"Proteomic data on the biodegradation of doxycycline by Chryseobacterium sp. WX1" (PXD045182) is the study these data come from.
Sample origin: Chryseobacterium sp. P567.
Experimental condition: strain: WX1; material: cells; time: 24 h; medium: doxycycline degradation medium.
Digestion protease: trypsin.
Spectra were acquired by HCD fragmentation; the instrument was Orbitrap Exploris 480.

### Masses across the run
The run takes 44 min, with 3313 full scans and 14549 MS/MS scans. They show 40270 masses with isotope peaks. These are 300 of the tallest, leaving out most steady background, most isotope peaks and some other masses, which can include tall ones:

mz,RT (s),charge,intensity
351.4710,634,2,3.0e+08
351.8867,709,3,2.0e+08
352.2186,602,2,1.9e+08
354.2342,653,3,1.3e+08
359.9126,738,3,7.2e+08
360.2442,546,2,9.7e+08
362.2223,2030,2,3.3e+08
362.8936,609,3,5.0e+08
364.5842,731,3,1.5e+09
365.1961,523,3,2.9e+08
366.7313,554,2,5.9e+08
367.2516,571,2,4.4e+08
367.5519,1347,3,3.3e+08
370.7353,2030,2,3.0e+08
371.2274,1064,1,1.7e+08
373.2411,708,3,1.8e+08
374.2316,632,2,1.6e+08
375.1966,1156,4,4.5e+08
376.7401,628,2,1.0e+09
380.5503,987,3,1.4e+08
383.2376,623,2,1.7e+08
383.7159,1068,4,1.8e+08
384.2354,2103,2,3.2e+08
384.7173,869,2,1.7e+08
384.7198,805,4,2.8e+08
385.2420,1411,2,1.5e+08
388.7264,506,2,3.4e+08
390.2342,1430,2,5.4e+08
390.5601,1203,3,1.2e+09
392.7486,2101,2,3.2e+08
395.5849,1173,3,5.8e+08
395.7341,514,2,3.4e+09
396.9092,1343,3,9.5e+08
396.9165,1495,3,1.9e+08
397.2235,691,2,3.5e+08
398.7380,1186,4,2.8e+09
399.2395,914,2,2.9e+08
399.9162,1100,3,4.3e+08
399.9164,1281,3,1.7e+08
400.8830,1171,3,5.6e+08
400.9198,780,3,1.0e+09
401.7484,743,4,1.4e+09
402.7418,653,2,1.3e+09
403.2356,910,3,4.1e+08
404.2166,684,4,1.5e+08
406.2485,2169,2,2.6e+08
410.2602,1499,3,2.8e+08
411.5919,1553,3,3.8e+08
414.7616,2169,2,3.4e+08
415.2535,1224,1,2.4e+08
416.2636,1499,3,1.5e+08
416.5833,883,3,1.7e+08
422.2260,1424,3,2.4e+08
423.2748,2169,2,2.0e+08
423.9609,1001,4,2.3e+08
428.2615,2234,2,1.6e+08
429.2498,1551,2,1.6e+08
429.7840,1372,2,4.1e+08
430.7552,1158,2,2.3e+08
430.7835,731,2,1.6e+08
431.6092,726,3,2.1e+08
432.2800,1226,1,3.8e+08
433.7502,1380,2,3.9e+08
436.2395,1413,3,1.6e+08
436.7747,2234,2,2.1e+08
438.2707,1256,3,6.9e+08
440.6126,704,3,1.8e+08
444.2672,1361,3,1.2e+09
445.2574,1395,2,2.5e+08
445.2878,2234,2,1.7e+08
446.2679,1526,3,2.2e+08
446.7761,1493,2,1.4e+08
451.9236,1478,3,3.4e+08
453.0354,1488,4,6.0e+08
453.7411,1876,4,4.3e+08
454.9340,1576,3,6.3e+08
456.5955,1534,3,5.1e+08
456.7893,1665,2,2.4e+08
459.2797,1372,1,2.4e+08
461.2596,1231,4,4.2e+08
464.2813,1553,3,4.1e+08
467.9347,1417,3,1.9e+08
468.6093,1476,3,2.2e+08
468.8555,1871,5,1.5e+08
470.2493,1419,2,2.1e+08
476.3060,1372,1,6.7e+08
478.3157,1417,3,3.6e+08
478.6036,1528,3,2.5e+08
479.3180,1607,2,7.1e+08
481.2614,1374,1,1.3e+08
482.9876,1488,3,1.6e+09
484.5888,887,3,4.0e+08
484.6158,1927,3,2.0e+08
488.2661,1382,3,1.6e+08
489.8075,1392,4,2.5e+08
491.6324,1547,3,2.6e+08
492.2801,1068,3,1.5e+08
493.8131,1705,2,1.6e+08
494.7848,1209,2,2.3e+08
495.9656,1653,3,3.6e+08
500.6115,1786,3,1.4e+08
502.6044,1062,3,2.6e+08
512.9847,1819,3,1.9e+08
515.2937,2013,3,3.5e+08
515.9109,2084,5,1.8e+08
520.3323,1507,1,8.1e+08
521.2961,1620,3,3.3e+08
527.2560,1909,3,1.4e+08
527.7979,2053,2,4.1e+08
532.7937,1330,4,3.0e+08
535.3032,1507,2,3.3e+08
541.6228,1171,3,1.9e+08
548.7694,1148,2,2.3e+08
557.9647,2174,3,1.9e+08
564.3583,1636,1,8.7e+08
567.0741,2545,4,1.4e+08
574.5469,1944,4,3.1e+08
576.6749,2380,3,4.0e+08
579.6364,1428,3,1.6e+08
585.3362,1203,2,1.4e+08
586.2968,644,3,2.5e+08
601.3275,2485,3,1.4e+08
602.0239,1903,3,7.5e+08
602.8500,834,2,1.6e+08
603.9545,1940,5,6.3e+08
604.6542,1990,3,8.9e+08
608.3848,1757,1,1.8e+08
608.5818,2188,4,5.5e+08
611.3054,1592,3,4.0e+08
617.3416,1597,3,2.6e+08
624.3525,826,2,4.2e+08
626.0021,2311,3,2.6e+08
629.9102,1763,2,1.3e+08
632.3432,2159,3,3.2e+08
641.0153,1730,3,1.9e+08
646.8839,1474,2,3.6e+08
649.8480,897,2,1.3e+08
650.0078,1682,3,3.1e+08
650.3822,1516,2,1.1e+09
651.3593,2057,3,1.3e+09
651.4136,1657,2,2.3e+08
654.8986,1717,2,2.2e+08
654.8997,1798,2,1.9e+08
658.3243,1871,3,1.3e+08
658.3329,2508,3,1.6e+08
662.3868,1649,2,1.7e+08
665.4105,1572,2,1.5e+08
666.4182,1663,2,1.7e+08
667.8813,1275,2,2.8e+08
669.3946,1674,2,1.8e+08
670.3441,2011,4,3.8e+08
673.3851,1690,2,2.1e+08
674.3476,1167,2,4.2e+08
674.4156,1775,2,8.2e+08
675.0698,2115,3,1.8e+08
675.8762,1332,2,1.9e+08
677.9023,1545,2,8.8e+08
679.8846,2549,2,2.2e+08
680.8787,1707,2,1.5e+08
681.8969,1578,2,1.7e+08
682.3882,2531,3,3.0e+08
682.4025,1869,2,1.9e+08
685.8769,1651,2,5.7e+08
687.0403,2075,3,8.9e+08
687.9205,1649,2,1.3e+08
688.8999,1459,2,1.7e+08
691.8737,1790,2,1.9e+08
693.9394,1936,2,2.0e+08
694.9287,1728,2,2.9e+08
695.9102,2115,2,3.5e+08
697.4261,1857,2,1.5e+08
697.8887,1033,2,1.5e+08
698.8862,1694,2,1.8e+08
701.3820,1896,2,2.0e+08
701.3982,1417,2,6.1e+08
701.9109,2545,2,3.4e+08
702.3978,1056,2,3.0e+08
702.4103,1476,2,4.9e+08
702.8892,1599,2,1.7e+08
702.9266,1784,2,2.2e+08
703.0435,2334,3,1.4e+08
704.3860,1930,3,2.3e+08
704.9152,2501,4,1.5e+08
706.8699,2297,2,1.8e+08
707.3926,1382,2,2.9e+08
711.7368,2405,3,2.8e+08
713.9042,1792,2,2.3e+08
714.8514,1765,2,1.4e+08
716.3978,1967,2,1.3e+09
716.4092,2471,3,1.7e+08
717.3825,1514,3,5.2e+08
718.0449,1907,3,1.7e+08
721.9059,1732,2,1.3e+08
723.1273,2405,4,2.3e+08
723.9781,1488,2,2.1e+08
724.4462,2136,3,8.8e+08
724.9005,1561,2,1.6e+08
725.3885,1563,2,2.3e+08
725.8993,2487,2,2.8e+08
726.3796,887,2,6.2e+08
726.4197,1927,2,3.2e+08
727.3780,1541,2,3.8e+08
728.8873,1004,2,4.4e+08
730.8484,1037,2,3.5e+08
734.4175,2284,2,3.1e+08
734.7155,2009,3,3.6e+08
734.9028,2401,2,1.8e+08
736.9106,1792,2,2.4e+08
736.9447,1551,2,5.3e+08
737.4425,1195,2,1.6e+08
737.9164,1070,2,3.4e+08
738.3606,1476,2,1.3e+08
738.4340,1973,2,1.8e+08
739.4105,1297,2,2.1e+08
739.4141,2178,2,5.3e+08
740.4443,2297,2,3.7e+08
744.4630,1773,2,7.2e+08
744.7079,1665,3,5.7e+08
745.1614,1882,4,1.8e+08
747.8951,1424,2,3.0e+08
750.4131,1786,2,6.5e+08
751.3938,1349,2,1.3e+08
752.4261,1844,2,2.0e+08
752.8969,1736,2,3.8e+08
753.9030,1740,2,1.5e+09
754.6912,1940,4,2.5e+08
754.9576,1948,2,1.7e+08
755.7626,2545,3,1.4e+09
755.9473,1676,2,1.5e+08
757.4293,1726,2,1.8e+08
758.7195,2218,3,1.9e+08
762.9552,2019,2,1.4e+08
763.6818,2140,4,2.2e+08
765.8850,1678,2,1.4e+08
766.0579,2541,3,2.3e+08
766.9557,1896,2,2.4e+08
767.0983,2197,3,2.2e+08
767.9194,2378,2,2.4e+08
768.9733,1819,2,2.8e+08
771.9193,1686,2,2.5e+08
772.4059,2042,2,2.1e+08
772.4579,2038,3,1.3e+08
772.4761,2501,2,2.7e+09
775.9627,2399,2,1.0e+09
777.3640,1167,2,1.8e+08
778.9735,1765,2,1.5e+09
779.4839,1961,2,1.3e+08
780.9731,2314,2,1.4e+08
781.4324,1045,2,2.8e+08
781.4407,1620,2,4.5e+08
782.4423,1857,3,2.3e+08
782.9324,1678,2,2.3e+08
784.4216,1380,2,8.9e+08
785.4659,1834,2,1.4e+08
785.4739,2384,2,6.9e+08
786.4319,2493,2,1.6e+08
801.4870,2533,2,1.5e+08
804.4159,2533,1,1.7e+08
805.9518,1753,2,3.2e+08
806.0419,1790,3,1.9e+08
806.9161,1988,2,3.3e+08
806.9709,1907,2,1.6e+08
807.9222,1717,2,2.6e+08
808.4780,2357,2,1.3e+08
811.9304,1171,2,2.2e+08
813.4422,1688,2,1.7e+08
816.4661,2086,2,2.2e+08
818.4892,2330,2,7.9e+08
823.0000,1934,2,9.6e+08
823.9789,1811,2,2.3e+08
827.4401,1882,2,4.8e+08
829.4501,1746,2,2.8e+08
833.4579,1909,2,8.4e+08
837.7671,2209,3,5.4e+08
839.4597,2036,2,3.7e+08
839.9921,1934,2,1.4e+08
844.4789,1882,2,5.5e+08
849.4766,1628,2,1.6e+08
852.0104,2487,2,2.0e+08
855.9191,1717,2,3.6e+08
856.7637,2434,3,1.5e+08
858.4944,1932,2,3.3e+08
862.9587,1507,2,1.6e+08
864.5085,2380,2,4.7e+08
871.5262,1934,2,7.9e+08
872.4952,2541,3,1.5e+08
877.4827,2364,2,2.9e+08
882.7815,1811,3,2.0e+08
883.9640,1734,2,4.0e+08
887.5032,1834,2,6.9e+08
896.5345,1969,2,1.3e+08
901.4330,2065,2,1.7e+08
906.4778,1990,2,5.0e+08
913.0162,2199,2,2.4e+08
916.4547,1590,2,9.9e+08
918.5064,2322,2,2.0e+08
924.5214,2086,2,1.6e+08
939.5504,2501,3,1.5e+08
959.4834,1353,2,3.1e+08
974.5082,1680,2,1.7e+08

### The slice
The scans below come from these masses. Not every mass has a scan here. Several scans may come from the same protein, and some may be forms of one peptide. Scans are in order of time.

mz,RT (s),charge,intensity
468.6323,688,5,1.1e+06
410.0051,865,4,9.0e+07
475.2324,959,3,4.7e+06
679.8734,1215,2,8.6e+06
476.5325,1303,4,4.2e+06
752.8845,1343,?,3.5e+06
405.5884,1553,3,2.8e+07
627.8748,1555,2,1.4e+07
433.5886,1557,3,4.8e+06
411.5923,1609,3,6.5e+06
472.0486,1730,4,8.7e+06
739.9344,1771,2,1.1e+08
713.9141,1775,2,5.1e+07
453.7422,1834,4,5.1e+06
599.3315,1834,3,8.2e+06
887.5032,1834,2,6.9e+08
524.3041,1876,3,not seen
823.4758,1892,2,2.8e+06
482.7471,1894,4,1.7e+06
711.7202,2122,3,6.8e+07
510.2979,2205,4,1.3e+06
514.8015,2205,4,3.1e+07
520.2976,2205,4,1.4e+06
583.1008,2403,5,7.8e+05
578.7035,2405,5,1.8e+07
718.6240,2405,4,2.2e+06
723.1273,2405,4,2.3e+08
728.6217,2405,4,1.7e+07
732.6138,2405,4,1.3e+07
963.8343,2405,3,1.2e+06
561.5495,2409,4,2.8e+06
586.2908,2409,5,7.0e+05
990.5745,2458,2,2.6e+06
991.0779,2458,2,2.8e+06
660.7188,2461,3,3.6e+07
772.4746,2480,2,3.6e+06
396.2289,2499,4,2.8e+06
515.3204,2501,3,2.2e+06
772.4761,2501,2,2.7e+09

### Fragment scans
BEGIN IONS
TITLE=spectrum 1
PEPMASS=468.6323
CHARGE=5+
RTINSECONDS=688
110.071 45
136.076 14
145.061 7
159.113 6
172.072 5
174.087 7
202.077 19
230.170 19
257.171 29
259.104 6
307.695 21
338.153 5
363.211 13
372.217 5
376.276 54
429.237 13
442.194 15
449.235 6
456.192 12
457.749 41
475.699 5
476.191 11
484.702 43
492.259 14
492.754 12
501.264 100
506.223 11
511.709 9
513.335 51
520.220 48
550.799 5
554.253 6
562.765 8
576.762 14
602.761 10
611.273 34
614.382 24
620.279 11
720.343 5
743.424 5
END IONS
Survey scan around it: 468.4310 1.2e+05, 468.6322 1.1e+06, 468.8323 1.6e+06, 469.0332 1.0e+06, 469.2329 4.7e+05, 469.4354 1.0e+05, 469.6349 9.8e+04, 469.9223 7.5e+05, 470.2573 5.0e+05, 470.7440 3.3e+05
Assignment: NSYHGNTHGALSVSGNETHK[+229.1629], almost certain
Fragment annotation: 110.071 -> Imm-H, 136.076 -> Imm-Y, 145.061 -> int. SG, 172.072 -> int. GN, 174.087 -> a2, 230.170 -> cleaved tag, 257.171 -> y2(2+), 259.104 -> int. SGN, 307.695 -> y3(2+), 363.211 -> y4-H2O(2+), 372.217 -> y4(2+), 376.276 -> y1, 429.237 -> y5(2+), 449.235 -> y6-NH3(2+), 456.192 -> b8(2+), 457.749 -> y6(2+), 475.699 -> b9-H2O(2+), 476.191 -> b9-NH3(2+), 484.702 -> b9(2+), 492.259 -> y7-H2O(2+), 492.754 -> y7-NH3(2+), 501.264 -> y7(2+), 511.709 -> b10-NH3(2+), 513.335 -> y2, 520.220 -> b10(2+), 550.799 -> y8(2+), 576.762 -> b11(2+), 611.273 -> b12-H2O(2+), 614.382 -> y3, 620.279 -> b12(2+), 743.424 -> y4

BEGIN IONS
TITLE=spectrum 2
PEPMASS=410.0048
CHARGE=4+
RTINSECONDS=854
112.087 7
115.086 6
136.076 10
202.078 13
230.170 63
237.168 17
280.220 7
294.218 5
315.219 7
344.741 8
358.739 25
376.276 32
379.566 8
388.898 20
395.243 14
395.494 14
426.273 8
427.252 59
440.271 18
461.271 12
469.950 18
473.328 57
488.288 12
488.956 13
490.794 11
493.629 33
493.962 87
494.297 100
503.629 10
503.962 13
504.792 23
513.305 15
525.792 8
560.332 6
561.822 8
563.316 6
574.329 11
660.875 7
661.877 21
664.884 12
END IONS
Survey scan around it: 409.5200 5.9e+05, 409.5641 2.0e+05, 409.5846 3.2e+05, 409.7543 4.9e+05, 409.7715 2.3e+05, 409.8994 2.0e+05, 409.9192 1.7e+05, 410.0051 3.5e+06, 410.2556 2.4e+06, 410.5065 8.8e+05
Assignment: [+229.1629]-K[+229.1629]EYERPK[+229.1629], almost certain
Fragment annotation: 112.087 -> Imm-R-NH3, 136.076 -> Imm-Y, 230.170 -> cleaved tag, 237.168 -> y2(2+), 294.218 -> b1(2+), 315.219 -> y3(2+), 358.739 -> b2(2+), 376.276 -> y1, 388.898 -> b5(3+), 440.271 -> b3(2+), 461.271 -> y5(2+), 473.328 -> y2, 504.792 -> b4(2+), 525.792 -> y6(2+), 574.329 -> b5-NH3(2+)

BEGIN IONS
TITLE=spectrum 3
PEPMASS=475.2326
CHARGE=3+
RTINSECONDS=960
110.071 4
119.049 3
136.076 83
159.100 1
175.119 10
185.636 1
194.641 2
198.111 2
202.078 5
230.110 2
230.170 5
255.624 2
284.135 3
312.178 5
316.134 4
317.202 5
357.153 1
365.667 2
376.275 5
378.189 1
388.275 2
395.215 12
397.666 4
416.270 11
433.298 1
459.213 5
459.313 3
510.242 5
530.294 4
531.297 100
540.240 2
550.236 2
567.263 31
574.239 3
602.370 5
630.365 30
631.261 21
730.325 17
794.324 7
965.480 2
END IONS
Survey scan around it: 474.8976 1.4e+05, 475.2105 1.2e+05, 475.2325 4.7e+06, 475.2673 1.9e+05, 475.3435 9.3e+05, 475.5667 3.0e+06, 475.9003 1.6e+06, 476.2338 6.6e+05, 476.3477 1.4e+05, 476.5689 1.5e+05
Assignment: [+229.1629]-SVDVYGDM[+15.9949]HR, almost certain
Fragment annotation: 110.071 -> Imm-H, 136.076 -> Imm-Y, 175.119 -> y1, 198.111 -> y3-CH4SO(2+), 230.110 -> y3(2+), 230.170 -> cleaved tag, 284.135 -> y5-CH4SO(2+), 312.178 -> y2, 316.134 -> y5(2+), 317.202 -> b1, 365.667 -> y6-CH4SO(2+), 388.275 -> a2, 395.215 -> y3-CH4SO, 397.666 -> y6(2+), 416.270 -> b2, 459.213 -> y3, 510.242 -> y4-CH4SO, 531.297 -> b3, 567.263 -> y5-CH4SO, 574.239 -> y4, 602.370 -> a4, 630.365 -> b4, 631.261 -> y5, 730.325 -> y6-CH4SO, 794.324 -> y6, 965.480 -> b7

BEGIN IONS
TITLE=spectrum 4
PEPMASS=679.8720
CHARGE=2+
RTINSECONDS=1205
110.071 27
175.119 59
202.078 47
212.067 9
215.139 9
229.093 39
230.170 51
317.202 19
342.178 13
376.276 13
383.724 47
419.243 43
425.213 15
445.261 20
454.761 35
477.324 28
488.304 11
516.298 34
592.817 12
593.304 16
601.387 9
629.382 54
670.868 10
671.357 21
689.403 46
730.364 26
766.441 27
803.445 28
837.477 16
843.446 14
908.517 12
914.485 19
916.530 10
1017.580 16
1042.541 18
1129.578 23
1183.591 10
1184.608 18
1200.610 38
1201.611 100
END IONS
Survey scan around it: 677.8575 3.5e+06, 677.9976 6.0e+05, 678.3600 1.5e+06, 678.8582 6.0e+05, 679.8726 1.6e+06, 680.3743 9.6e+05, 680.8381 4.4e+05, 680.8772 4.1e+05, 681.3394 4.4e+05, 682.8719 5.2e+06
Assignment: [+229.1629]-SQALHAAFER, almost certain
Fragment annotation: 110.071 -> Imm-H, 175.119 -> y1, 230.170 -> cleaved tag, 317.202 -> b1, 383.724 -> b5(2+), 419.243 -> b6(2+), 445.261 -> b2, 454.761 -> b7(2+), 488.304 -> a3, 516.298 -> b3, 592.817 -> b9(2+), 593.304 -> y5, 601.387 -> a4, 629.382 -> b4, 670.868 -> p-H2O(2+), 671.357 -> p-NH3(2+), 730.364 -> y6, 766.441 -> b5, 837.477 -> b6, 843.446 -> y7, 908.517 -> b7, 914.485 -> y8, 1042.541 -> y9

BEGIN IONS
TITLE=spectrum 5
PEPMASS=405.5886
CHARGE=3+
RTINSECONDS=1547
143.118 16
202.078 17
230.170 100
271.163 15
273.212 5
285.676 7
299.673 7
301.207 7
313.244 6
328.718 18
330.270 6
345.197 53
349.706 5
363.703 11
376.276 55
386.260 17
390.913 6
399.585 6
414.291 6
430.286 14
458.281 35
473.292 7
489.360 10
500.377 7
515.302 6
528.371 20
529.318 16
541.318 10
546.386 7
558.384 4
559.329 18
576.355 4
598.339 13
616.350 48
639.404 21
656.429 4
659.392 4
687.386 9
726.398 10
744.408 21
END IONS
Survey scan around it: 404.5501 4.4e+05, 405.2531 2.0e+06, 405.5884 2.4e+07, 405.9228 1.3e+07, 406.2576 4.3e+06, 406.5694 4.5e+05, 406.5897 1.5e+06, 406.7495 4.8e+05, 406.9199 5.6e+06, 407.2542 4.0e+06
Assignment: unassigned

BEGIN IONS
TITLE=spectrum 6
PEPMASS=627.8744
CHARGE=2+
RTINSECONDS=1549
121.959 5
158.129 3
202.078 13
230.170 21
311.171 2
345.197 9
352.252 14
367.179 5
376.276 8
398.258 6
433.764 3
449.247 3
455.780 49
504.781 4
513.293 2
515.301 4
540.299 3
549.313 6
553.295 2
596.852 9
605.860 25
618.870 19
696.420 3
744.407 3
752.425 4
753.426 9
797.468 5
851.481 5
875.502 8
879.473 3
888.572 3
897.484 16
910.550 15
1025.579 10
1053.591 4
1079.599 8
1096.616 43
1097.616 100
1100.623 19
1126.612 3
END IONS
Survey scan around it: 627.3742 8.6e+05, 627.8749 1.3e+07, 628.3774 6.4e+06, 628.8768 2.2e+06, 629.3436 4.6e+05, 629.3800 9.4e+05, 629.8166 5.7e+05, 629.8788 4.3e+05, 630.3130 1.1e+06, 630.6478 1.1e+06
Assignment: not identified

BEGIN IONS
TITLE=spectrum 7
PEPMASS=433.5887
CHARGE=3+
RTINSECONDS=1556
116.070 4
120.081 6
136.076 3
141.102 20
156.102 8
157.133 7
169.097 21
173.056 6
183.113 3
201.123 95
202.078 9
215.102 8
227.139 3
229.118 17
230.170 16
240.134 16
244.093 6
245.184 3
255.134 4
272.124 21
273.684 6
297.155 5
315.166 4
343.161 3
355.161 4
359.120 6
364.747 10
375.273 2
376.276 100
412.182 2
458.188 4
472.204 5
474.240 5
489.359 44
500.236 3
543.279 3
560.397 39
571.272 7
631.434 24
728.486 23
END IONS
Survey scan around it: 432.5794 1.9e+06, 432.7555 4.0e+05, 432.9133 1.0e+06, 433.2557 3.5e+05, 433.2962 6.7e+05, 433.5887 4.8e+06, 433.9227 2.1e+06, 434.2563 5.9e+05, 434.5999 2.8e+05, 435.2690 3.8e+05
Assignment: DIVDGAPAAIK[+229.1629], almost certain
Fragment annotation: 141.102 -> int. AP-CO, 169.097 -> int. AP, 173.056 -> int. DG, 201.123 -> a2, 215.102 -> int. VD, 229.118 -> b2, 230.170 -> cleaved tag, 240.134 -> int. APA, 244.093 -> int. DGA, 245.184 -> y2(2+), 272.124 -> int. VDG, 297.155 -> int. GAPA, 343.161 -> int. VDGA, 364.747 -> y5(2+), 376.276 -> y1, 489.359 -> y2, 500.236 -> b5, 543.279 -> a6, 560.397 -> y3, 571.272 -> b6, 631.434 -> y4, 728.486 -> y5

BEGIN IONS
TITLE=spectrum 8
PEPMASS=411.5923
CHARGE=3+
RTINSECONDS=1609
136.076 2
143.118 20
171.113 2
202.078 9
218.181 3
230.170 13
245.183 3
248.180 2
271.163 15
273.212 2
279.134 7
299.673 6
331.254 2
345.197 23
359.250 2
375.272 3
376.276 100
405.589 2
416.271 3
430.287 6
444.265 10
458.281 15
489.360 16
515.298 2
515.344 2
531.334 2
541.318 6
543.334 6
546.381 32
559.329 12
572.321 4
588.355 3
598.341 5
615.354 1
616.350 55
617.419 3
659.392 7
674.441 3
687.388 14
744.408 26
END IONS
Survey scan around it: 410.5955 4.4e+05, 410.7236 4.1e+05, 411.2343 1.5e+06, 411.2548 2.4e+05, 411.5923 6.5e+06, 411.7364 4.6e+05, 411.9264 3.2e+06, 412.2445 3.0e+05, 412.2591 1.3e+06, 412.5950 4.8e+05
Assignment: [+229.1629]-DLTGAGLK[+229.1629], almost certain
Fragment annotation: 143.118 -> int. GL-CO, 171.113 -> int. GL, 230.170 -> cleaved tag, 245.183 -> y2(2+), 345.197 -> b1, 359.250 -> y1-NH3, 376.276 -> y1, 405.589 -> p-H2O(3+), 430.287 -> a2, 458.281 -> b2, 489.360 -> y2, 531.334 -> a3, 541.318 -> b3-H2O, 546.381 -> y3, 559.329 -> b3, 588.355 -> a4, 598.341 -> b4-H2O, 616.350 -> b4, 617.419 -> y4, 659.392 -> a5, 674.441 -> y5, 687.388 -> b5, 744.408 -> b6

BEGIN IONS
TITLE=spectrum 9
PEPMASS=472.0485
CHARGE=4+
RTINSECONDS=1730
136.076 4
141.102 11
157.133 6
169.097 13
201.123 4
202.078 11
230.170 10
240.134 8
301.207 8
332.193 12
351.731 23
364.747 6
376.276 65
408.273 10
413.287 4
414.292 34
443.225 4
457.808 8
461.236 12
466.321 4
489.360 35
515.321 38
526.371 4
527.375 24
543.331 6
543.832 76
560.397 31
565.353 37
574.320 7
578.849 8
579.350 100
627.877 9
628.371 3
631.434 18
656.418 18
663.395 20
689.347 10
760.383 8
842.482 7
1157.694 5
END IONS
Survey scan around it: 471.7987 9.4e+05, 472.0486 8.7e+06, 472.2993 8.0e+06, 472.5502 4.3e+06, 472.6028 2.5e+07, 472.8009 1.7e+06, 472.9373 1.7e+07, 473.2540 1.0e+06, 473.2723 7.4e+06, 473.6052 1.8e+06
Against scan 7, this peptide measures about 586.42 Da heavier. Recurring here: scan 7's y1, y2, y3, y4 and y5(2+). Shifted by that mass: scan 7's b6 to 1157.694 (b7 here).
Assignment: [+229.1629]-K[+229.1629]DIVDGAPAAIK[+229.1629], almost certain
Fragment annotation: 141.102 -> int. AP-CO, 169.097 -> int. AP, 230.170 -> cleaved tag, 240.134 -> int. APA, 351.731 -> b2(2+), 364.747 -> y5(2+), 376.276 -> y1, 408.273 -> b3(2+), 457.808 -> b4(2+), 489.360 -> y2, 515.321 -> b5(2+), 543.832 -> b6(2+), 560.397 -> y3, 579.350 -> b7(2+), 627.877 -> b8(2+), 631.434 -> y4, 663.395 -> b9(2+), 1157.694 -> b7

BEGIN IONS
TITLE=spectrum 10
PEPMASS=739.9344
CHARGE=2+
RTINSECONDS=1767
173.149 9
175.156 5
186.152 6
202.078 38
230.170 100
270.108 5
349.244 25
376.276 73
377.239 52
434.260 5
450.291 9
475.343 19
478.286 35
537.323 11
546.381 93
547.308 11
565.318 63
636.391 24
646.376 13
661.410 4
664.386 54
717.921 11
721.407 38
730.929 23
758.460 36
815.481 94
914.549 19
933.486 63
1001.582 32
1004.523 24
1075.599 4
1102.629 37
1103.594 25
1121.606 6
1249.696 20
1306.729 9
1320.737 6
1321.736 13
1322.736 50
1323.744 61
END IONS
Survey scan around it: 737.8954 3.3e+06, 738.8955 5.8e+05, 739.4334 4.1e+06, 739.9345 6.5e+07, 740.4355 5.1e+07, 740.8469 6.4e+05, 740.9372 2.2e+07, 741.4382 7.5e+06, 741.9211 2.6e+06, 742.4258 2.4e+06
Assignment: [+229.1629]-FTSVGPDAVK[+229.1629], almost certain
Fragment annotation: 230.170 -> cleaved tag, 270.108 -> int. GPD, 349.244 -> a1, 376.276 -> y1, 377.239 -> b1, 450.291 -> a2, 475.343 -> y2, 478.286 -> b2, 537.323 -> a3, 546.381 -> y3, 547.308 -> b3-H2O, 565.318 -> b3, 636.391 -> a4, 646.376 -> b4-H2O, 661.410 -> y4, 664.386 -> b4, 721.407 -> b5, 730.929 -> p-H2O(2+), 758.460 -> y5, 815.481 -> y6, 914.549 -> y7, 933.486 -> b7, 1001.582 -> y8, 1004.523 -> b8, 1075.599 -> a9, 1102.629 -> y9, 1103.594 -> b9

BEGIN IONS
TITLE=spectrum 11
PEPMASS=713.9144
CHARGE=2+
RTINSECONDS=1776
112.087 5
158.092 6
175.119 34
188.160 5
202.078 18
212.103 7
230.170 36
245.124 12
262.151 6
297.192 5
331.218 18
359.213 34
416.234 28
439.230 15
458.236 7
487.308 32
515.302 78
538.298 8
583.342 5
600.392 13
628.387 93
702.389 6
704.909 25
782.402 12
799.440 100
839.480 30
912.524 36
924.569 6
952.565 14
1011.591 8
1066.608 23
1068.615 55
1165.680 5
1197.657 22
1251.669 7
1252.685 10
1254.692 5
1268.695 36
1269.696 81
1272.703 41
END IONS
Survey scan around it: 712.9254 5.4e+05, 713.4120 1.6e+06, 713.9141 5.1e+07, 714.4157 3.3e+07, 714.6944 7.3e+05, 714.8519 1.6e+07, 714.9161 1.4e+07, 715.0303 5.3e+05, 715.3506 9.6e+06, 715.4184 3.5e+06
Assignment: [+229.1629]-EGVLPGGLNVSR, almost certain
Fragment annotation: 112.087 -> Imm-R-NH3, 158.092 -> y1-NH3, 175.119 -> y1, 212.103 -> int. PGG, 230.170 -> cleaved tag, 245.124 -> y2-NH3, 262.151 -> y2, 331.218 -> a1, 359.213 -> b1, 416.234 -> b2, 439.230 -> int. PGGLN, 458.236 -> y4-NH3, 487.308 -> a3, 515.302 -> b3, 538.298 -> int. PGGLNV, 600.392 -> a4, 628.387 -> b4, 702.389 -> y7, 704.909 -> p-H2O(2+), 799.440 -> y8, 839.480 -> b7, 912.524 -> y9, 924.569 -> a8, 952.565 -> b8, 1011.591 -> y10, 1066.608 -> b9, 1068.615 -> y11, 1165.680 -> b10

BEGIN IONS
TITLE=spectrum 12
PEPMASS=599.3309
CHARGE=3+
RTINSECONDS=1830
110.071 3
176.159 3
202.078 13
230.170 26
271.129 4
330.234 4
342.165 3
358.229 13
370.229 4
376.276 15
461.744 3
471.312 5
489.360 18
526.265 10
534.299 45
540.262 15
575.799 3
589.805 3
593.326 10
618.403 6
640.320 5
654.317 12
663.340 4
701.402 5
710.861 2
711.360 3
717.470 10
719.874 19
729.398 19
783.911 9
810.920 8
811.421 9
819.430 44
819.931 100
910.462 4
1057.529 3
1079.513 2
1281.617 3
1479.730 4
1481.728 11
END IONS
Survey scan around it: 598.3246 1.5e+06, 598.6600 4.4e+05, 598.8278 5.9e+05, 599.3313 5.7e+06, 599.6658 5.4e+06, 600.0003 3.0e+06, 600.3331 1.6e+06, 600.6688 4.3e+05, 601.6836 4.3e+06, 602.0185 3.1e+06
Assignment: [+229.1629]-QLEEAGAEVELK[+229.1629] plus a sodium ion in place of a proton (+21.982 Da), site not determined, highly likely
Fragment annotation: 230.170 -> cleaved tag, 330.234 -> a1, 358.229 -> b1, 376.276 -> y1, 471.312 -> b2, 489.360 -> y2, 534.299 -> y8(2+), 593.326 -> p-H2O(3+), 618.403 -> y3, 663.340 -> y10(2+), 701.402 -> a4, 717.470 -> y4, 729.398 -> b4, 1079.513 -> b8

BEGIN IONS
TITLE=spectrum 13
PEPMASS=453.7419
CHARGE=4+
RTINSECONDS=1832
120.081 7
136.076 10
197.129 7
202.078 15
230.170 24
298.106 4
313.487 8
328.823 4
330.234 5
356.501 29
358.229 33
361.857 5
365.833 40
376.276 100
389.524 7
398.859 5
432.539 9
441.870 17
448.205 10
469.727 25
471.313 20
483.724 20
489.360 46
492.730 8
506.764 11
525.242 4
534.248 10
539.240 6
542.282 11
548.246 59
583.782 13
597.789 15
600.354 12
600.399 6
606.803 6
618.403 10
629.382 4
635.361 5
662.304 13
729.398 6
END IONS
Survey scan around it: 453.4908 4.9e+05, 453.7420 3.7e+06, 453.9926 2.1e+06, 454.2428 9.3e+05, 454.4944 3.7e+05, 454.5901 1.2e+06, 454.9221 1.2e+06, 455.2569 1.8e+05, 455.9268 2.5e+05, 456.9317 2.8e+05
Assignment: unassigned

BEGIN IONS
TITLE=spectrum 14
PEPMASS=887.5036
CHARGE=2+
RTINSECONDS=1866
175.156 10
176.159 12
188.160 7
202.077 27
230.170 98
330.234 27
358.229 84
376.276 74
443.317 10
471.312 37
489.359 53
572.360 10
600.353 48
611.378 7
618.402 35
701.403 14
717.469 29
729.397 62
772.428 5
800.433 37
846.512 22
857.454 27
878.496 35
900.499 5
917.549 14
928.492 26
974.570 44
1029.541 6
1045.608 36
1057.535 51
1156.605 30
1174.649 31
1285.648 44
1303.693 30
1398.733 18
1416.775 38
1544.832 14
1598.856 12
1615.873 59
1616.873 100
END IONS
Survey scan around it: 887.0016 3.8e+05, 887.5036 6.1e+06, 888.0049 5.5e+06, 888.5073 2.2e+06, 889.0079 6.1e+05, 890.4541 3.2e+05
Relative to scan 12, this peptide measures about 21.98 Da lighter. Shared peaks include scan 12's b1, b2, b4, y1, y2, y3 and y4. Shifted by that mass: that scan's b8 to 1057.535.
Assignment: [+229.1629]-QLEEAGAEVELK[+229.1629], almost certain
Fragment annotation: 230.170 -> cleaved tag, 330.234 -> a1, 358.229 -> b1, 376.276 -> y1, 443.317 -> a2, 471.312 -> b2, 489.359 -> y2, 572.360 -> a3, 600.353 -> b3, 618.402 -> y3, 701.403 -> a4, 717.469 -> y4, 729.397 -> b4, 800.433 -> b5, 846.512 -> y5, 857.454 -> b6, 878.496 -> p-H2O(2+), 900.499 -> a7, 917.549 -> y6, 928.492 -> b7, 974.570 -> y7, 1029.541 -> a8, 1045.608 -> y8, 1057.535 -> b8, 1156.605 -> b9, 1174.649 -> y9, 1285.648 -> b10, 1303.693 -> y10, 1398.733 -> b11, 1416.775 -> y11

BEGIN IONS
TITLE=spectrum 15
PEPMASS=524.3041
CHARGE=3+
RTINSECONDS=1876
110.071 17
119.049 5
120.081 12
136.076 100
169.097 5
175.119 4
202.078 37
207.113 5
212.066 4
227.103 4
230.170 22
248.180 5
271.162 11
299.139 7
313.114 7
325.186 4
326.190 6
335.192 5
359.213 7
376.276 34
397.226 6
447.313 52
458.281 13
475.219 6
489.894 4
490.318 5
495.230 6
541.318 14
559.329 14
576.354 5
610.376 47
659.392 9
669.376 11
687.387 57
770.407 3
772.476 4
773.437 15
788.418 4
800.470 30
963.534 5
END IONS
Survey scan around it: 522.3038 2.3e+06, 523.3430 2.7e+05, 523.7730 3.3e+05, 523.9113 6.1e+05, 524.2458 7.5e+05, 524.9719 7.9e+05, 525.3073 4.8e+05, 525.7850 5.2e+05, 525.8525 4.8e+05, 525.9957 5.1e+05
Assignment: unassigned

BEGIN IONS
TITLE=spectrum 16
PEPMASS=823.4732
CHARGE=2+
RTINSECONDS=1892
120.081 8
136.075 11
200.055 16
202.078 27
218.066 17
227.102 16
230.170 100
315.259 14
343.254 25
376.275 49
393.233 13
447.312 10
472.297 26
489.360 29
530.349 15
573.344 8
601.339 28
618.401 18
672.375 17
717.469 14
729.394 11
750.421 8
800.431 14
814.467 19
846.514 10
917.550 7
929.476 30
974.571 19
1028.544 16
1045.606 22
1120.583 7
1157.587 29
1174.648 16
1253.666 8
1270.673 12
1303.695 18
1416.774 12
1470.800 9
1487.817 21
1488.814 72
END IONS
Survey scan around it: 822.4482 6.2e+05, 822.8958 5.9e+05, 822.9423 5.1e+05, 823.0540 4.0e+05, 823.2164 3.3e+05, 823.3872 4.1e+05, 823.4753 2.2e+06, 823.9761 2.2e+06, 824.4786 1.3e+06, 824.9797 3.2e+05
Against scan 14, this peptide measures about 128.06 Da lighter. Recurring here: that scan's y3, y4, y5, y6, y7, y8, y9 and y10. Moved by the same mass: that scan's b2 to 343.254 (b1 here), b3 to 472.297 (b2 here), b4 to 601.339 (b3 here), b5 to 672.375 (b4 here), b6 to 729.394 (b5 here).
Assignment: [+229.1629]-LEEAGAEVELK[+229.1629], almost certain
Fragment annotation: 230.170 -> cleaved tag, 315.259 -> a1, 343.254 -> b1, 376.275 -> y1, 472.297 -> b2, 489.360 -> y2, 573.344 -> a3, 601.339 -> b3, 618.401 -> y3, 672.375 -> b4, 717.469 -> y4, 729.394 -> b5, 800.431 -> b6, 814.467 -> p-H2O(2+), 846.514 -> y5, 917.550 -> y6, 929.476 -> b7, 974.571 -> y7, 1028.544 -> b8, 1045.606 -> y8, 1157.587 -> b9, 1174.648 -> y9, 1270.673 -> b10, 1303.695 -> y10

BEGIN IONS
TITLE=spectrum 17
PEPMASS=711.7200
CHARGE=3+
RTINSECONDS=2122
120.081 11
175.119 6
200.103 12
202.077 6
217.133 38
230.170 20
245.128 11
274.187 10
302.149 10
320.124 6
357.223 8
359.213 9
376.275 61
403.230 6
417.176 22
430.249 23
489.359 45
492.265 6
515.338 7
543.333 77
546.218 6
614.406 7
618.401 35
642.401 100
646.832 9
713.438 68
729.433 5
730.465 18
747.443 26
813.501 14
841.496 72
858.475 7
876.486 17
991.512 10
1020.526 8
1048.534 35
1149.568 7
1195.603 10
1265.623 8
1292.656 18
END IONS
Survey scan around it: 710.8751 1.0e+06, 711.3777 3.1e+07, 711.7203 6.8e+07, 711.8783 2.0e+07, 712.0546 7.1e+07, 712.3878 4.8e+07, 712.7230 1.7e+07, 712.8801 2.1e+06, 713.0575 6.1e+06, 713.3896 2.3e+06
Assignment: no reliable match

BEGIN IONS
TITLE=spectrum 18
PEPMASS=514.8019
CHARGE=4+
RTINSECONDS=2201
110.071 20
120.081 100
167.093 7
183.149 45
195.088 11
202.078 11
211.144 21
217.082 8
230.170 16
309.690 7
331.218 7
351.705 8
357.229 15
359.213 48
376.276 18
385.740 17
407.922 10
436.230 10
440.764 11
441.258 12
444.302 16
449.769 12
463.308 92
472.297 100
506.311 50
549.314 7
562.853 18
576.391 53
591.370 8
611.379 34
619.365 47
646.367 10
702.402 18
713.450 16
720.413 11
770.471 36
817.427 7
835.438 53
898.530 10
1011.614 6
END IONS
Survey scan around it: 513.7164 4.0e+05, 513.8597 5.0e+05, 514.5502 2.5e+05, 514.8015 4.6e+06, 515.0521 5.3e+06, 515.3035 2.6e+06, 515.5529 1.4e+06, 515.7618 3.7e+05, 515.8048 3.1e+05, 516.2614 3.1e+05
Assignment: [+229.1629]-EIFTDPILQGHISK[+229.1629], almost certain
Fragment annotation: 110.071 -> Imm-H, 120.081 -> Imm-F, 167.093 -> int. GH-CO, 183.149 -> int. PI-CO, 195.088 -> int. GH, 211.144 -> int. PI, 217.082 -> int. TD, 230.170 -> cleaved tag, 331.218 -> a1, 357.229 -> y4(2+), 359.213 -> b1, 376.276 -> y1, 385.740 -> y5(2+), 407.922 -> y9(3+), 436.230 -> int. LQGH, 440.764 -> y6-H2O(2+), 441.258 -> y6-NH3(2+), 444.302 -> a2, 449.769 -> y6(2+), 463.308 -> y2, 472.297 -> b2, 506.311 -> y7(2+), 562.853 -> y8(2+), 576.391 -> y3, 591.370 -> a3, 611.379 -> y9(2+), 619.365 -> b3, 646.367 -> int. PILQGH, 702.402 -> b4-H2O, 713.450 -> y4, 720.413 -> b4, 770.471 -> y5, 817.427 -> b5-H2O, 835.438 -> b5, 898.530 -> y6, 1011.614 -> y7

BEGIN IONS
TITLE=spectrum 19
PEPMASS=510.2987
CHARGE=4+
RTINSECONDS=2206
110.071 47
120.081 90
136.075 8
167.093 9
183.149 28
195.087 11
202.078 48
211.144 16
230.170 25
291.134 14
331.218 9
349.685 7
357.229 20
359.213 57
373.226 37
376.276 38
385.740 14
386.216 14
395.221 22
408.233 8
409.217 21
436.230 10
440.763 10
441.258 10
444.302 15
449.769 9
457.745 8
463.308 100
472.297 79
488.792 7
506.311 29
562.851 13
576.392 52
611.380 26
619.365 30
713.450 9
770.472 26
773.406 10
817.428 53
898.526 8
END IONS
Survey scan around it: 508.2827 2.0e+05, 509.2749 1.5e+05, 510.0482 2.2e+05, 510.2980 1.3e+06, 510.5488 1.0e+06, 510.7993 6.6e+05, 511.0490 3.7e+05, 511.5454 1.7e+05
Relative to scan 18, the neutral mass is about 18.01 Da lighter. Shared peaks include that scan's y4(2+), y5, y5(2+), y6, y6(2+), y7(2+), y8(2+) and y9(2+). Moved by the same mass: that scan's b5 to 817.428.
Assignment: [+229.1629]-EIFT[-18.0106]DPILQGHISK[+229.1629], more likely than not / [+229.1629]-EIFTD[-18.0106]PILQGHISK[+229.1629], less likely
Same sequence; the site is what is uncertain.
Fragment annotation (first sequence): 110.071 -> Imm-H, 120.081 -> Imm-F, 167.093 -> int. GH-CO, 183.149 -> int. PI-CO, 195.087 -> int. GH, 211.144 -> int. PI, 230.170 -> cleaved tag, 331.218 -> a1, 357.229 -> y4(2+), 359.213 -> b1, 376.276 -> y1, 385.740 -> y5(2+), 436.230 -> int. LQGH, 440.763 -> y6-H2O(2+), 441.258 -> y6-NH3(2+), 444.302 -> a2, 449.769 -> y6(2+), 463.308 -> y2, 472.297 -> b2, 506.311 -> y7(2+), 562.851 -> y8(2+), 576.392 -> y3, 611.380 -> y9(2+), 619.365 -> b3, 713.450 -> y4, 770.472 -> y5, 817.428 -> b5, 898.526 -> y6

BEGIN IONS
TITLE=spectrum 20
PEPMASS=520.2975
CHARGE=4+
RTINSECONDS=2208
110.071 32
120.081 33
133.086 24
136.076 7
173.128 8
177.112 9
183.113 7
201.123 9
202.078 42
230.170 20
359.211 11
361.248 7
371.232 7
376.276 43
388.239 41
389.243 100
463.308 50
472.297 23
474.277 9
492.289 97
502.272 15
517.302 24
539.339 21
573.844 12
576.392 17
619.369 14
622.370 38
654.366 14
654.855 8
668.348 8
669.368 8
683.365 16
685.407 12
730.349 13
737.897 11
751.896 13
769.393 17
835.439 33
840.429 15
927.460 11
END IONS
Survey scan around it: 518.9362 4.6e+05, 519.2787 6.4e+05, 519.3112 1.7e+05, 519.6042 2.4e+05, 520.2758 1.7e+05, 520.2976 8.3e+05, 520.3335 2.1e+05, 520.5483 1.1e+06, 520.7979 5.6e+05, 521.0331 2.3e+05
Assignment: unassigned

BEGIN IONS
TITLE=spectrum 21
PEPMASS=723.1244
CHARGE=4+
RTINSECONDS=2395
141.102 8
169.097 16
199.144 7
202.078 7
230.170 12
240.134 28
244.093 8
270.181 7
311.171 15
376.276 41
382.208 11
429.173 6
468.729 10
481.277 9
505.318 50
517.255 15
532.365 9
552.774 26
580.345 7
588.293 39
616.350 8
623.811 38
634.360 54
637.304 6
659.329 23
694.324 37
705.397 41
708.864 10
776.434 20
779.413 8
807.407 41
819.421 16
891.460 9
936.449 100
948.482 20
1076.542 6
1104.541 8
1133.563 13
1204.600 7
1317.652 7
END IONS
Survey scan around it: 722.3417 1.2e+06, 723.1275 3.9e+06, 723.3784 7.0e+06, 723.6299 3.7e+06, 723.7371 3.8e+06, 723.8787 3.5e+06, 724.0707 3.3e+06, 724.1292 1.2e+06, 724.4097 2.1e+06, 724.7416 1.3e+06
Assignment: [+229.1629]-DEYGIEPAAAAVVVAAGGAGDAAEEK[+229.1629], almost certain
Fragment annotation: 141.102 -> int. PA-CO, 169.097 -> int. PA, 199.144 -> int. VV, 230.170 -> cleaved tag, 240.134 -> int. PAA, 244.093 -> int. AGD, 270.181 -> int. AVV, 311.171 -> int. PAAA, 376.276 -> y1, 382.208 -> int. PAAAA, 481.277 -> int. PAAAAV, 505.318 -> y2, 616.350 -> y3-H2O, 634.360 -> y3, 637.304 -> b3, 694.324 -> b4, 705.397 -> y4, 776.434 -> y5, 779.413 -> a5, 807.407 -> b5, 891.460 -> y6, 936.449 -> b6, 948.482 -> y7, 1076.542 -> y9, 1104.541 -> b8, 1133.563 -> y10, 1204.600 -> y11, 1317.652 -> b11

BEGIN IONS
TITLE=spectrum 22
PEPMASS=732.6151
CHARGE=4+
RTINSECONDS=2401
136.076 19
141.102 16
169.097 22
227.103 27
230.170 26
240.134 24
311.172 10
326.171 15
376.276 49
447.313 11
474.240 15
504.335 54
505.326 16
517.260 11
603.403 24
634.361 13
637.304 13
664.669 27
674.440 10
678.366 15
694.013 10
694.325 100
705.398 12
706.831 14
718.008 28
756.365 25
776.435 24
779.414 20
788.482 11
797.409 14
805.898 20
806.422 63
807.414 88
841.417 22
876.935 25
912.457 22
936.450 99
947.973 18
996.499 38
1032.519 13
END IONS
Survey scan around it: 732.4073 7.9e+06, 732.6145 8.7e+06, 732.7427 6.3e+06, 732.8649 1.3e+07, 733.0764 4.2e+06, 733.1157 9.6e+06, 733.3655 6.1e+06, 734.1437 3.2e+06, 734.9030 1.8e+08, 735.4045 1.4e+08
Compared with scan 21, the neutral mass is about 37.96 Da heavier. Recurring here: that scan's b3, b4, b5, b6, y1, y3, y4 and y5.
Assignment: [+229.1629]-DEYGIEPAAAAVVVAAGGAGDAAEEK[+229.1629] + a calcium ion in place of two protons (+37.947 Da) (site open), highly likely
Fragment annotation: 136.076 -> Imm-Y, 141.102 -> int. PA-CO, 169.097 -> int. PA, 227.103 -> int. EP, 230.170 -> cleaved tag, 240.134 -> int. PAA, 311.172 -> int. PAAA, 376.276 -> y1, 474.240 -> b2, 634.361 -> y3, 637.304 -> b3, 694.325 -> b4, 705.398 -> y4, 706.831 -> y13(2+), 756.365 -> y14(2+), 776.435 -> y5, 779.414 -> a5, 805.898 -> y15(2+), 807.414 -> b5, 841.417 -> y16(2+), 876.935 -> y17(2+), 912.457 -> y18(2+), 936.450 -> b6, 947.973 -> y19(2+), 996.499 -> y20(2+)

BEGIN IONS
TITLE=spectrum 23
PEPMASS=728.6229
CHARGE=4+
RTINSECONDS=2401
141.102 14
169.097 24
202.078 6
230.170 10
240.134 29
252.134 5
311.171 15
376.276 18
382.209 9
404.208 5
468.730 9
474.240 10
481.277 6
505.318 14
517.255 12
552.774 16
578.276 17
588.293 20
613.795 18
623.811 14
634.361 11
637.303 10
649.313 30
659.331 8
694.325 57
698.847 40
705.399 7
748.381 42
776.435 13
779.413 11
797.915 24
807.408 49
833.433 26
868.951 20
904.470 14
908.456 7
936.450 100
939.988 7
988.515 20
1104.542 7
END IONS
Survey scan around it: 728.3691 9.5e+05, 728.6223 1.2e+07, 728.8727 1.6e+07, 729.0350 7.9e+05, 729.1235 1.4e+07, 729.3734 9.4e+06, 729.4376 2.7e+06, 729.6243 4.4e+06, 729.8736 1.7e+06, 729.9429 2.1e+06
Compared with scan 21, the neutral mass is about 21.99 Da heavier. The peaks in common include that scan's b5, b6, b8, y1, y2, y3, y4 and y5.
Assignment: [+229.1629]-DEYGIEPAAAAVVVAAGGAGDAAEEK[+229.1629] with a sodium ion in place of a proton (+21.982 Da) (unlocalised), highly likely
Fragment annotation: 141.102 -> int. PA-CO, 169.097 -> int. PA, 230.170 -> cleaved tag, 240.134 -> int. PAA, 311.171 -> int. PAAA, 376.276 -> y1, 382.209 -> int. PAAAA, 474.240 -> b2, 481.277 -> int. PAAAAV, 505.318 -> y2, 578.276 -> y10(2+), 613.795 -> y11(2+), 634.361 -> y3, 637.303 -> b3, 649.313 -> y12(2+), 694.325 -> b4, 698.847 -> y13(2+), 705.399 -> y4, 748.381 -> y14(2+), 776.435 -> y5, 779.413 -> a5, 797.915 -> y15(2+), 807.408 -> b5, 833.433 -> y16(2+), 868.951 -> y17(2+), 904.470 -> y18(2+), 908.456 -> a6, 936.450 -> b6, 939.988 -> y19(2+), 988.515 -> y20(2+), 1104.542 -> b8

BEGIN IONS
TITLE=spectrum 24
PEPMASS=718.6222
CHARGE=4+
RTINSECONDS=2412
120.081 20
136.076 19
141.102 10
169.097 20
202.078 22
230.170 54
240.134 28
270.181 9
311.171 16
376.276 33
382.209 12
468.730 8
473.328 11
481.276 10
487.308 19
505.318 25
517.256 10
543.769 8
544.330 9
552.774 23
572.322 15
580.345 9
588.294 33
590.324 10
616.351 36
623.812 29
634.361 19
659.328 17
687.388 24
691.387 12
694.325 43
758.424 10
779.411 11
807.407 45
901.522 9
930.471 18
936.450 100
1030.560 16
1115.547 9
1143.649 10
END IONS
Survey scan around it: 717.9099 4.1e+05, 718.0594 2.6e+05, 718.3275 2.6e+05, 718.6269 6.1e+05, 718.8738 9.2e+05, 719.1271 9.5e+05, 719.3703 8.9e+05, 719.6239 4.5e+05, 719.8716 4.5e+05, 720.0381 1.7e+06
Assignment: [+229.1629]-DEYGIEPAAAAVVVAAGGAGDAAE[-18.0106]EK[+229.1629], less likely / [+229.1629]-DEYGIEPAAAAVVVAAGGAGDAAEE[-18.0106]K[+229.1629], less likely
Same sequence; the site is what is uncertain.
Fragment annotation (first sequence): 136.076 -> Imm-Y, 141.102 -> int. PA-CO, 169.097 -> int. PA, 230.170 -> cleaved tag, 240.134 -> int. PAA, 270.181 -> int. AVV, 311.171 -> int. PAAA, 376.276 -> y1, 382.209 -> int. PAAAA, 481.276 -> int. PAAAAV, 487.308 -> y2-H2O, 505.318 -> y2, 616.351 -> y3, 687.388 -> y4, 694.325 -> b4, 758.424 -> y5, 779.411 -> a5, 807.407 -> b5, 930.471 -> y7, 936.450 -> b6, 1115.547 -> y10

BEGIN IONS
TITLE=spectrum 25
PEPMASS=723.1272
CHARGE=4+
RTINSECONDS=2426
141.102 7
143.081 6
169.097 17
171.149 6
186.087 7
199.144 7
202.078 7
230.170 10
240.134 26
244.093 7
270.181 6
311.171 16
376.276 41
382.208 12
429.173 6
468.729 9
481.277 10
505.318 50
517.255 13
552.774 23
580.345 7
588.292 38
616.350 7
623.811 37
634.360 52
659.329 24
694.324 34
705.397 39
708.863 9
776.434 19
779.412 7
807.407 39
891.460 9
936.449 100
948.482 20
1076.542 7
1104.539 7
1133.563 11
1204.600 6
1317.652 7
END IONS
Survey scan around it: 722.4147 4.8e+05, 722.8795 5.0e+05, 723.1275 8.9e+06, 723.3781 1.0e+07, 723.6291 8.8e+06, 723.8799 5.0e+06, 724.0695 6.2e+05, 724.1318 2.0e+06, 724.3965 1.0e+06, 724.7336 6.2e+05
Same precursor as scan 21. The peaks in common include scan 21's y3, y4, y5, y6, y7, y9, y10 and y11.
Assignment: [+229.1629]-DEYGIEPAAAAVVVAAGGAGDAAEEK[+229.1629], almost certain
Fragment annotation: 141.102 -> int. PA-CO, 143.081 -> int. AA, 169.097 -> int. PA, 171.149 -> int. VV-CO, 186.087 -> int. AGG, 199.144 -> int. VV, 230.170 -> cleaved tag, 240.134 -> int. PAA, 244.093 -> int. AGD, 270.181 -> int. AVV, 311.171 -> int. PAAA, 376.276 -> y1, 382.208 -> int. PAAAA, 481.277 -> int. PAAAAV, 505.318 -> y2, 616.350 -> y3-H2O, 634.360 -> y3, 694.324 -> b4, 705.397 -> y4, 776.434 -> y5, 779.412 -> a5, 807.407 -> b5, 891.460 -> y6, 936.449 -> b6, 948.482 -> y7, 1076.542 -> y9, 1104.539 -> b8, 1133.563 -> y10, 1204.600 -> y11, 1317.652 -> b11

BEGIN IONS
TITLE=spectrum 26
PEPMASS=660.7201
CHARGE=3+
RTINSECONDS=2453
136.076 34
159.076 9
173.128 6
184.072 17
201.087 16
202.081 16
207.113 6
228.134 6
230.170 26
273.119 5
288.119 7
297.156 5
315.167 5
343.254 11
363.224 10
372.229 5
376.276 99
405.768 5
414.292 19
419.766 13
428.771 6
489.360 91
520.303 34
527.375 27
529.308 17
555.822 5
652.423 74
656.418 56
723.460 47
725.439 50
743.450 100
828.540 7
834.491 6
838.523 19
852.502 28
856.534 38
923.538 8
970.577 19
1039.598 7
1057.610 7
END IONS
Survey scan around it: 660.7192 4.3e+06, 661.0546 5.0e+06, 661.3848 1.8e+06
Assignment: [+229.1629]-IALESINSAEAYLK[+229.1629], almost certain
Fragment annotation: 136.076 -> Imm-Y, 159.076 -> int. SA, 184.072 -> int. NS-H2O, 201.087 -> int. AE, 202.081 -> int. NS, 228.134 -> int. IN, 230.170 -> cleaved tag, 273.119 -> int. NSA, 288.119 -> int. SAE, 297.156 -> int. SIN-H2O, 315.167 -> int. SIN, 343.254 -> b1, 376.276 -> y1, 414.292 -> b2, 489.360 -> y2, 527.375 -> b3, 652.423 -> y3, 656.418 -> b4, 723.460 -> y4, 725.439 -> b5-H2O, 743.450 -> b5, 828.540 -> a6, 834.491 -> y5-H2O, 838.523 -> b6-H2O, 852.502 -> y5, 856.534 -> b6, 923.538 -> y6, 970.577 -> b7, 1039.598 -> b8-H2O, 1057.610 -> b8

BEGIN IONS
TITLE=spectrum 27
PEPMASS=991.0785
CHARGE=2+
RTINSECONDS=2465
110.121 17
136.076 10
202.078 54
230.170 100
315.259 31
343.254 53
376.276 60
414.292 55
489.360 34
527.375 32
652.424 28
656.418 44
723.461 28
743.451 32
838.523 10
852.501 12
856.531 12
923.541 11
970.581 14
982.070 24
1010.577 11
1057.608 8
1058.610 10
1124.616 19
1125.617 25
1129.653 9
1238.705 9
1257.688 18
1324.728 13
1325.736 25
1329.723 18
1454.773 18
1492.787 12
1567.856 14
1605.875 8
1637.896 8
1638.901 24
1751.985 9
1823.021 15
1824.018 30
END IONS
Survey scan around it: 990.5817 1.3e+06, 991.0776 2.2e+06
Assignment: [+229.1629]-IALESINSAEAYLK[+229.1629] selected as M+1, almost certain
Fragment annotation: 136.076 -> Imm-Y, 230.170 -> cleaved tag, 315.259 -> a1, 343.254 -> b1, 376.276 -> y1, 414.292 -> b2, 489.360 -> y2, 527.375 -> b3, 652.424 -> y3, 656.418 -> b4, 723.461 -> y4, 743.451 -> b5, 838.523 -> b6-H2O, 852.501 -> y5, 856.531 -> b6, 923.541 -> y6, 970.581 -> b7, 982.070 -> p-NH3(2+), 1010.577 -> y7, 1057.608 -> b8, 1058.610 -> b8 iso1, 1124.616 -> y8, 1125.617 -> y8 iso1, 1257.688 -> b10, 1324.728 -> y10, 1325.736 -> y10 iso1, 1637.896 -> y13, 1638.901 -> y13 iso1

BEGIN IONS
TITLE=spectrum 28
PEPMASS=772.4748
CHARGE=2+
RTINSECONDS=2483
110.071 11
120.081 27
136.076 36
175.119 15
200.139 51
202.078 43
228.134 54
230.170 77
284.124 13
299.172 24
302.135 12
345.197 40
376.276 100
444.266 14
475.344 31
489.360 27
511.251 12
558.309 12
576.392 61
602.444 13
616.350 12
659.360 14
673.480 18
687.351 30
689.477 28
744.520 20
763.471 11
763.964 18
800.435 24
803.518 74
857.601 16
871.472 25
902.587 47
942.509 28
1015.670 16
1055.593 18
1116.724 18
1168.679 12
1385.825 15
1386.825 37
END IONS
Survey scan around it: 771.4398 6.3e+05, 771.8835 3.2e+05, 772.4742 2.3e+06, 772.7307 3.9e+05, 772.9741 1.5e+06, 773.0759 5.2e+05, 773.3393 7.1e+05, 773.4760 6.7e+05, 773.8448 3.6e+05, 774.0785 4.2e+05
Assignment: [+229.1629]-DVNELAAILK[+229.1629], almost certain
Fragment annotation: 230.170 -> cleaved tag, 345.197 -> b1, 376.276 -> y1, 444.266 -> b2, 489.360 -> y2, 558.309 -> b3, 602.444 -> y3, 659.360 -> a4, 673.480 -> y4, 687.351 -> b4, 744.520 -> y5, 763.471 -> p-H2O(2+), 763.964 -> p-NH3(2+), 800.435 -> b5, 857.601 -> y6, 871.472 -> b6, 942.509 -> b7, 1055.593 -> b8, 1168.679 -> b9

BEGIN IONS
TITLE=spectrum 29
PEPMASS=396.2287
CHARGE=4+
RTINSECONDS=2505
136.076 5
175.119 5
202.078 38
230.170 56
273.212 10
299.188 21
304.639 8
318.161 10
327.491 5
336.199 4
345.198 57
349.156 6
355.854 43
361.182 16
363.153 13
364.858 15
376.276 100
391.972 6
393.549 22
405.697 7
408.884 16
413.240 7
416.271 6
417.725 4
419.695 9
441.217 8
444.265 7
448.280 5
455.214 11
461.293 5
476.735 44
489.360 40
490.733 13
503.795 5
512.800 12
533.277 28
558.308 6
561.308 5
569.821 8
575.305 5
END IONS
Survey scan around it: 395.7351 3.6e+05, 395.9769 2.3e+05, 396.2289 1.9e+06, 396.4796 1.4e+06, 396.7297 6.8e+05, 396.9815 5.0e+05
Compared with scan 28, this peptide measures about 37.95 Da heavier. Shared peaks include that scan's b1, b2, b3, y1 and y2.
Assignment: [+229.1629]-DVNELAAILK[+229.1629] and a calcium ion in place of two protons (+37.947 Da), position not fixed by the fragments, highly likely
Fragment annotation: 230.170 -> cleaved tag, 345.198 -> b1, 376.276 -> y1, 391.972 -> p-NH3(4+), 416.271 -> a2, 444.265 -> b2, 489.360 -> y2, 503.795 -> y7-H2O(2+), 512.800 -> y7(2+), 558.308 -> b3, 561.308 -> y8-NH3(2+), 569.821 -> y8(2+)

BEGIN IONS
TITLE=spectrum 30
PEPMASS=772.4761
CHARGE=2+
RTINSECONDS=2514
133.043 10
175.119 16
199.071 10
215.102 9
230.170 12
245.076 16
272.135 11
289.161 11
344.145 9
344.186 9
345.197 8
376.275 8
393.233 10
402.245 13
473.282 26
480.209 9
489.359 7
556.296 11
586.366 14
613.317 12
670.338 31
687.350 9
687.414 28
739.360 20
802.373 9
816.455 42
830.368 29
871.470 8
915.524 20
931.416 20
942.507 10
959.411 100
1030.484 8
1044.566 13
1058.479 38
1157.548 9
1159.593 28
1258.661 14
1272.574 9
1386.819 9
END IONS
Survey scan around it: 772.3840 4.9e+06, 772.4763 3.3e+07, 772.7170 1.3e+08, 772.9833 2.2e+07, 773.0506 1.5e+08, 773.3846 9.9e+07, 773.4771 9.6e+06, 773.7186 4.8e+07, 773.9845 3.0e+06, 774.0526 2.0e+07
Same precursor as scan 28. Shared peaks include that scan's b1, b4, b6, b7, y1 and y2.
Assignment: [+229.1629]-DVNELAAILK[+229.1629], highly likely
Fragment annotation: 230.170 -> cleaved tag, 345.197 -> b1, 376.275 -> y1, 489.359 -> y2, 687.350 -> b4, 871.470 -> b6, 942.507 -> b7
Likely interfering peptide: [+229.1629]-YYGGC[+57.0215]EVVDEVETLAINR, 3+, precursor 772.72. Ions: 175.119 -> y1, 289.161 -> y2, 402.245 -> y3, 473.282 -> y4, 556.296 -> b2, 586.366 -> y5, 613.317 -> b3, 670.338 -> b4, 687.414 -> y6, 816.455 -> y7, 830.368 -> b5, 915.524 -> y8, 959.411 -> b6, 1044.566 -> y9, 1058.479 -> b7, 1157.548 -> b8, 1159.593 -> y10, 1258.661 -> y11, 1272.574 -> b9

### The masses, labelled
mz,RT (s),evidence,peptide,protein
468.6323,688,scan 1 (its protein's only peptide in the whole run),NSYHGNTHGALSVSGNETHK[+229.1629],Aspartate aminotransferase family protein (A0A411DU21) (rests on one peptide)
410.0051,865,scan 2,[+229.1629]-K[+229.1629]EYERPK[+229.1629],Efflux transporter outer membrane subunit (A0A1Z3VZU9)
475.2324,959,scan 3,[+229.1629]-SVDVYGDM[+15.9949]HR,Glycosyltransferase (A0A411DN08)
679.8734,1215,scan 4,[+229.1629]-SQALHAAFER,Glycosyltransferase (A0A411DN08)
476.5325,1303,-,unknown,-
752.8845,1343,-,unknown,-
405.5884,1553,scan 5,unknown,-
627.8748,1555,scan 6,unknown,-
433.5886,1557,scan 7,DIVDGAPAAIK[+229.1629],rplL
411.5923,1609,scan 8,[+229.1629]-DLTGAGLK[+229.1629],rplL
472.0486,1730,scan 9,[+229.1629]-K[+229.1629]DIVDGAPAAIK[+229.1629],rplL
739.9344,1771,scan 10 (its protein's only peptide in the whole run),[+229.1629]-FTSVGPDAVK[+229.1629],Aldehyde dehydrogenase (NADP(+)) (A0AAD0YUL6) (rests on one peptide)
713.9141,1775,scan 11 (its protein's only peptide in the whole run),[+229.1629]-EGVLPGGLNVSR,L-serine dehydratase (A0A411DQN2) (rests on one peptide)
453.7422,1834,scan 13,unknown,-
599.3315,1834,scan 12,[+229.1629]-QLEEAGAEVELK[+229.1629] with a sodium ion in place of a proton (+21.982 Da) (unlocalised),rplL
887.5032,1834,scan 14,[+229.1629]-QLEEAGAEVELK[+229.1629],rplL
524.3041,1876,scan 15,unknown,-
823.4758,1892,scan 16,[+229.1629]-LEEAGAEVELK[+229.1629],rplL
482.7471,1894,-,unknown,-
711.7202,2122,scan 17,unknown,-
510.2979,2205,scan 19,[+229.1629]-EIFT[-18.0106]DPILQGHISK[+229.1629] (site uncertain),Efflux transporter outer membrane subunit (A0A1Z3VZU9)
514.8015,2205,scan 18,[+229.1629]-EIFTDPILQGHISK[+229.1629],Efflux transporter outer membrane subunit (A0A1Z3VZU9)
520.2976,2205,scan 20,unknown,-
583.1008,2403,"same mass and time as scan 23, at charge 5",[+229.1629]-DEYGIEPAAAAVVVAAGGAGDAAEEK[+229.1629] with a sodium ion in place of a proton (+21.982 Da) (unlocalised),rplL
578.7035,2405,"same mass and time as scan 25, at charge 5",[+229.1629]-DEYGIEPAAAAVVVAAGGAGDAAEEK[+229.1629],rplL
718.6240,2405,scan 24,[+229.1629]-DEYGIEPAAAAVVVAAGGAGDAAE[-18.0106]EK[+229.1629] (only a guess),"rplL, if the peptide is right"
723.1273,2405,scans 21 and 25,[+229.1629]-DEYGIEPAAAAVVVAAGGAGDAAEEK[+229.1629],rplL
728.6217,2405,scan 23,[+229.1629]-DEYGIEPAAAAVVVAAGGAGDAAEEK[+229.1629] with a sodium ion in place of a proton (+21.982 Da) (unlocalised),rplL
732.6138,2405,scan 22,[+229.1629]-DEYGIEPAAAAVVVAAGGAGDAAEEK[+229.1629] with a calcium ion in place of two protons (+37.947 Da) (unlocalised),rplL
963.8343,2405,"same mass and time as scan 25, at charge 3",[+229.1629]-DEYGIEPAAAAVVVAAGGAGDAAEEK[+229.1629],rplL
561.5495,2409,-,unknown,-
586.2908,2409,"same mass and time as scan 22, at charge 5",[+229.1629]-DEYGIEPAAAAVVVAAGGAGDAAEEK[+229.1629] with a calcium ion in place of two protons (+37.947 Da); the site is not settled,rplL
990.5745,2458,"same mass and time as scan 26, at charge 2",[+229.1629]-IALESINSAEAYLK[+229.1629],Efflux transporter outer membrane subunit (A0A1Z3VZU9)
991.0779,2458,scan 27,[+229.1629]-IALESINSAEAYLK[+229.1629] selected as M+1,Efflux transporter outer membrane subunit (A0A1Z3VZU9)
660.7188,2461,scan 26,[+229.1629]-IALESINSAEAYLK[+229.1629],Efflux transporter outer membrane subunit (A0A1Z3VZU9)
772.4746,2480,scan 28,[+229.1629]-DVNELAAILK[+229.1629],rplL
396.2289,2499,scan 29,"[+229.1629]-DVNELAAILK[+229.1629] and a calcium ion in place of two protons (+37.947 Da), position not fixed by the fragments",rplL
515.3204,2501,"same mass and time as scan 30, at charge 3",[+229.1629]-DVNELAAILK[+229.1629],rplL
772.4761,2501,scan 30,[+229.1629]-DVNELAAILK[+229.1629],rplL

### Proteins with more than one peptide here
- Scans 2, 18, 19, 26 and 27: 3 peptides of Efflux transporter outer membrane subunit (EG352_02415, A0A1Z3VZU9, Chryseobacterium indologenes). These scans cover residues 28-34, 61-74 and 84-97 of its 471 residues.
- Scans 3 and 4: 2 peptides of Glycosyltransferase (EU348_11395, A0A411DN08, Chryseobacterium indologenes). These scans cover residues 73-82 and 167-176 of its 316 residues.
- Scans 7, 8, 9, 12, 14, 16, 21, 22, 23, 25, 28, 29 and 30: 7 peptides of Large ribosomal subunit protein bL12 (rplL, A0A411DIF4, Chryseobacterium indologenes). These scans cover residues 18-53, 76-83, 86-97 and 111-122 of its 122 residues. Scan 24 may belong here too.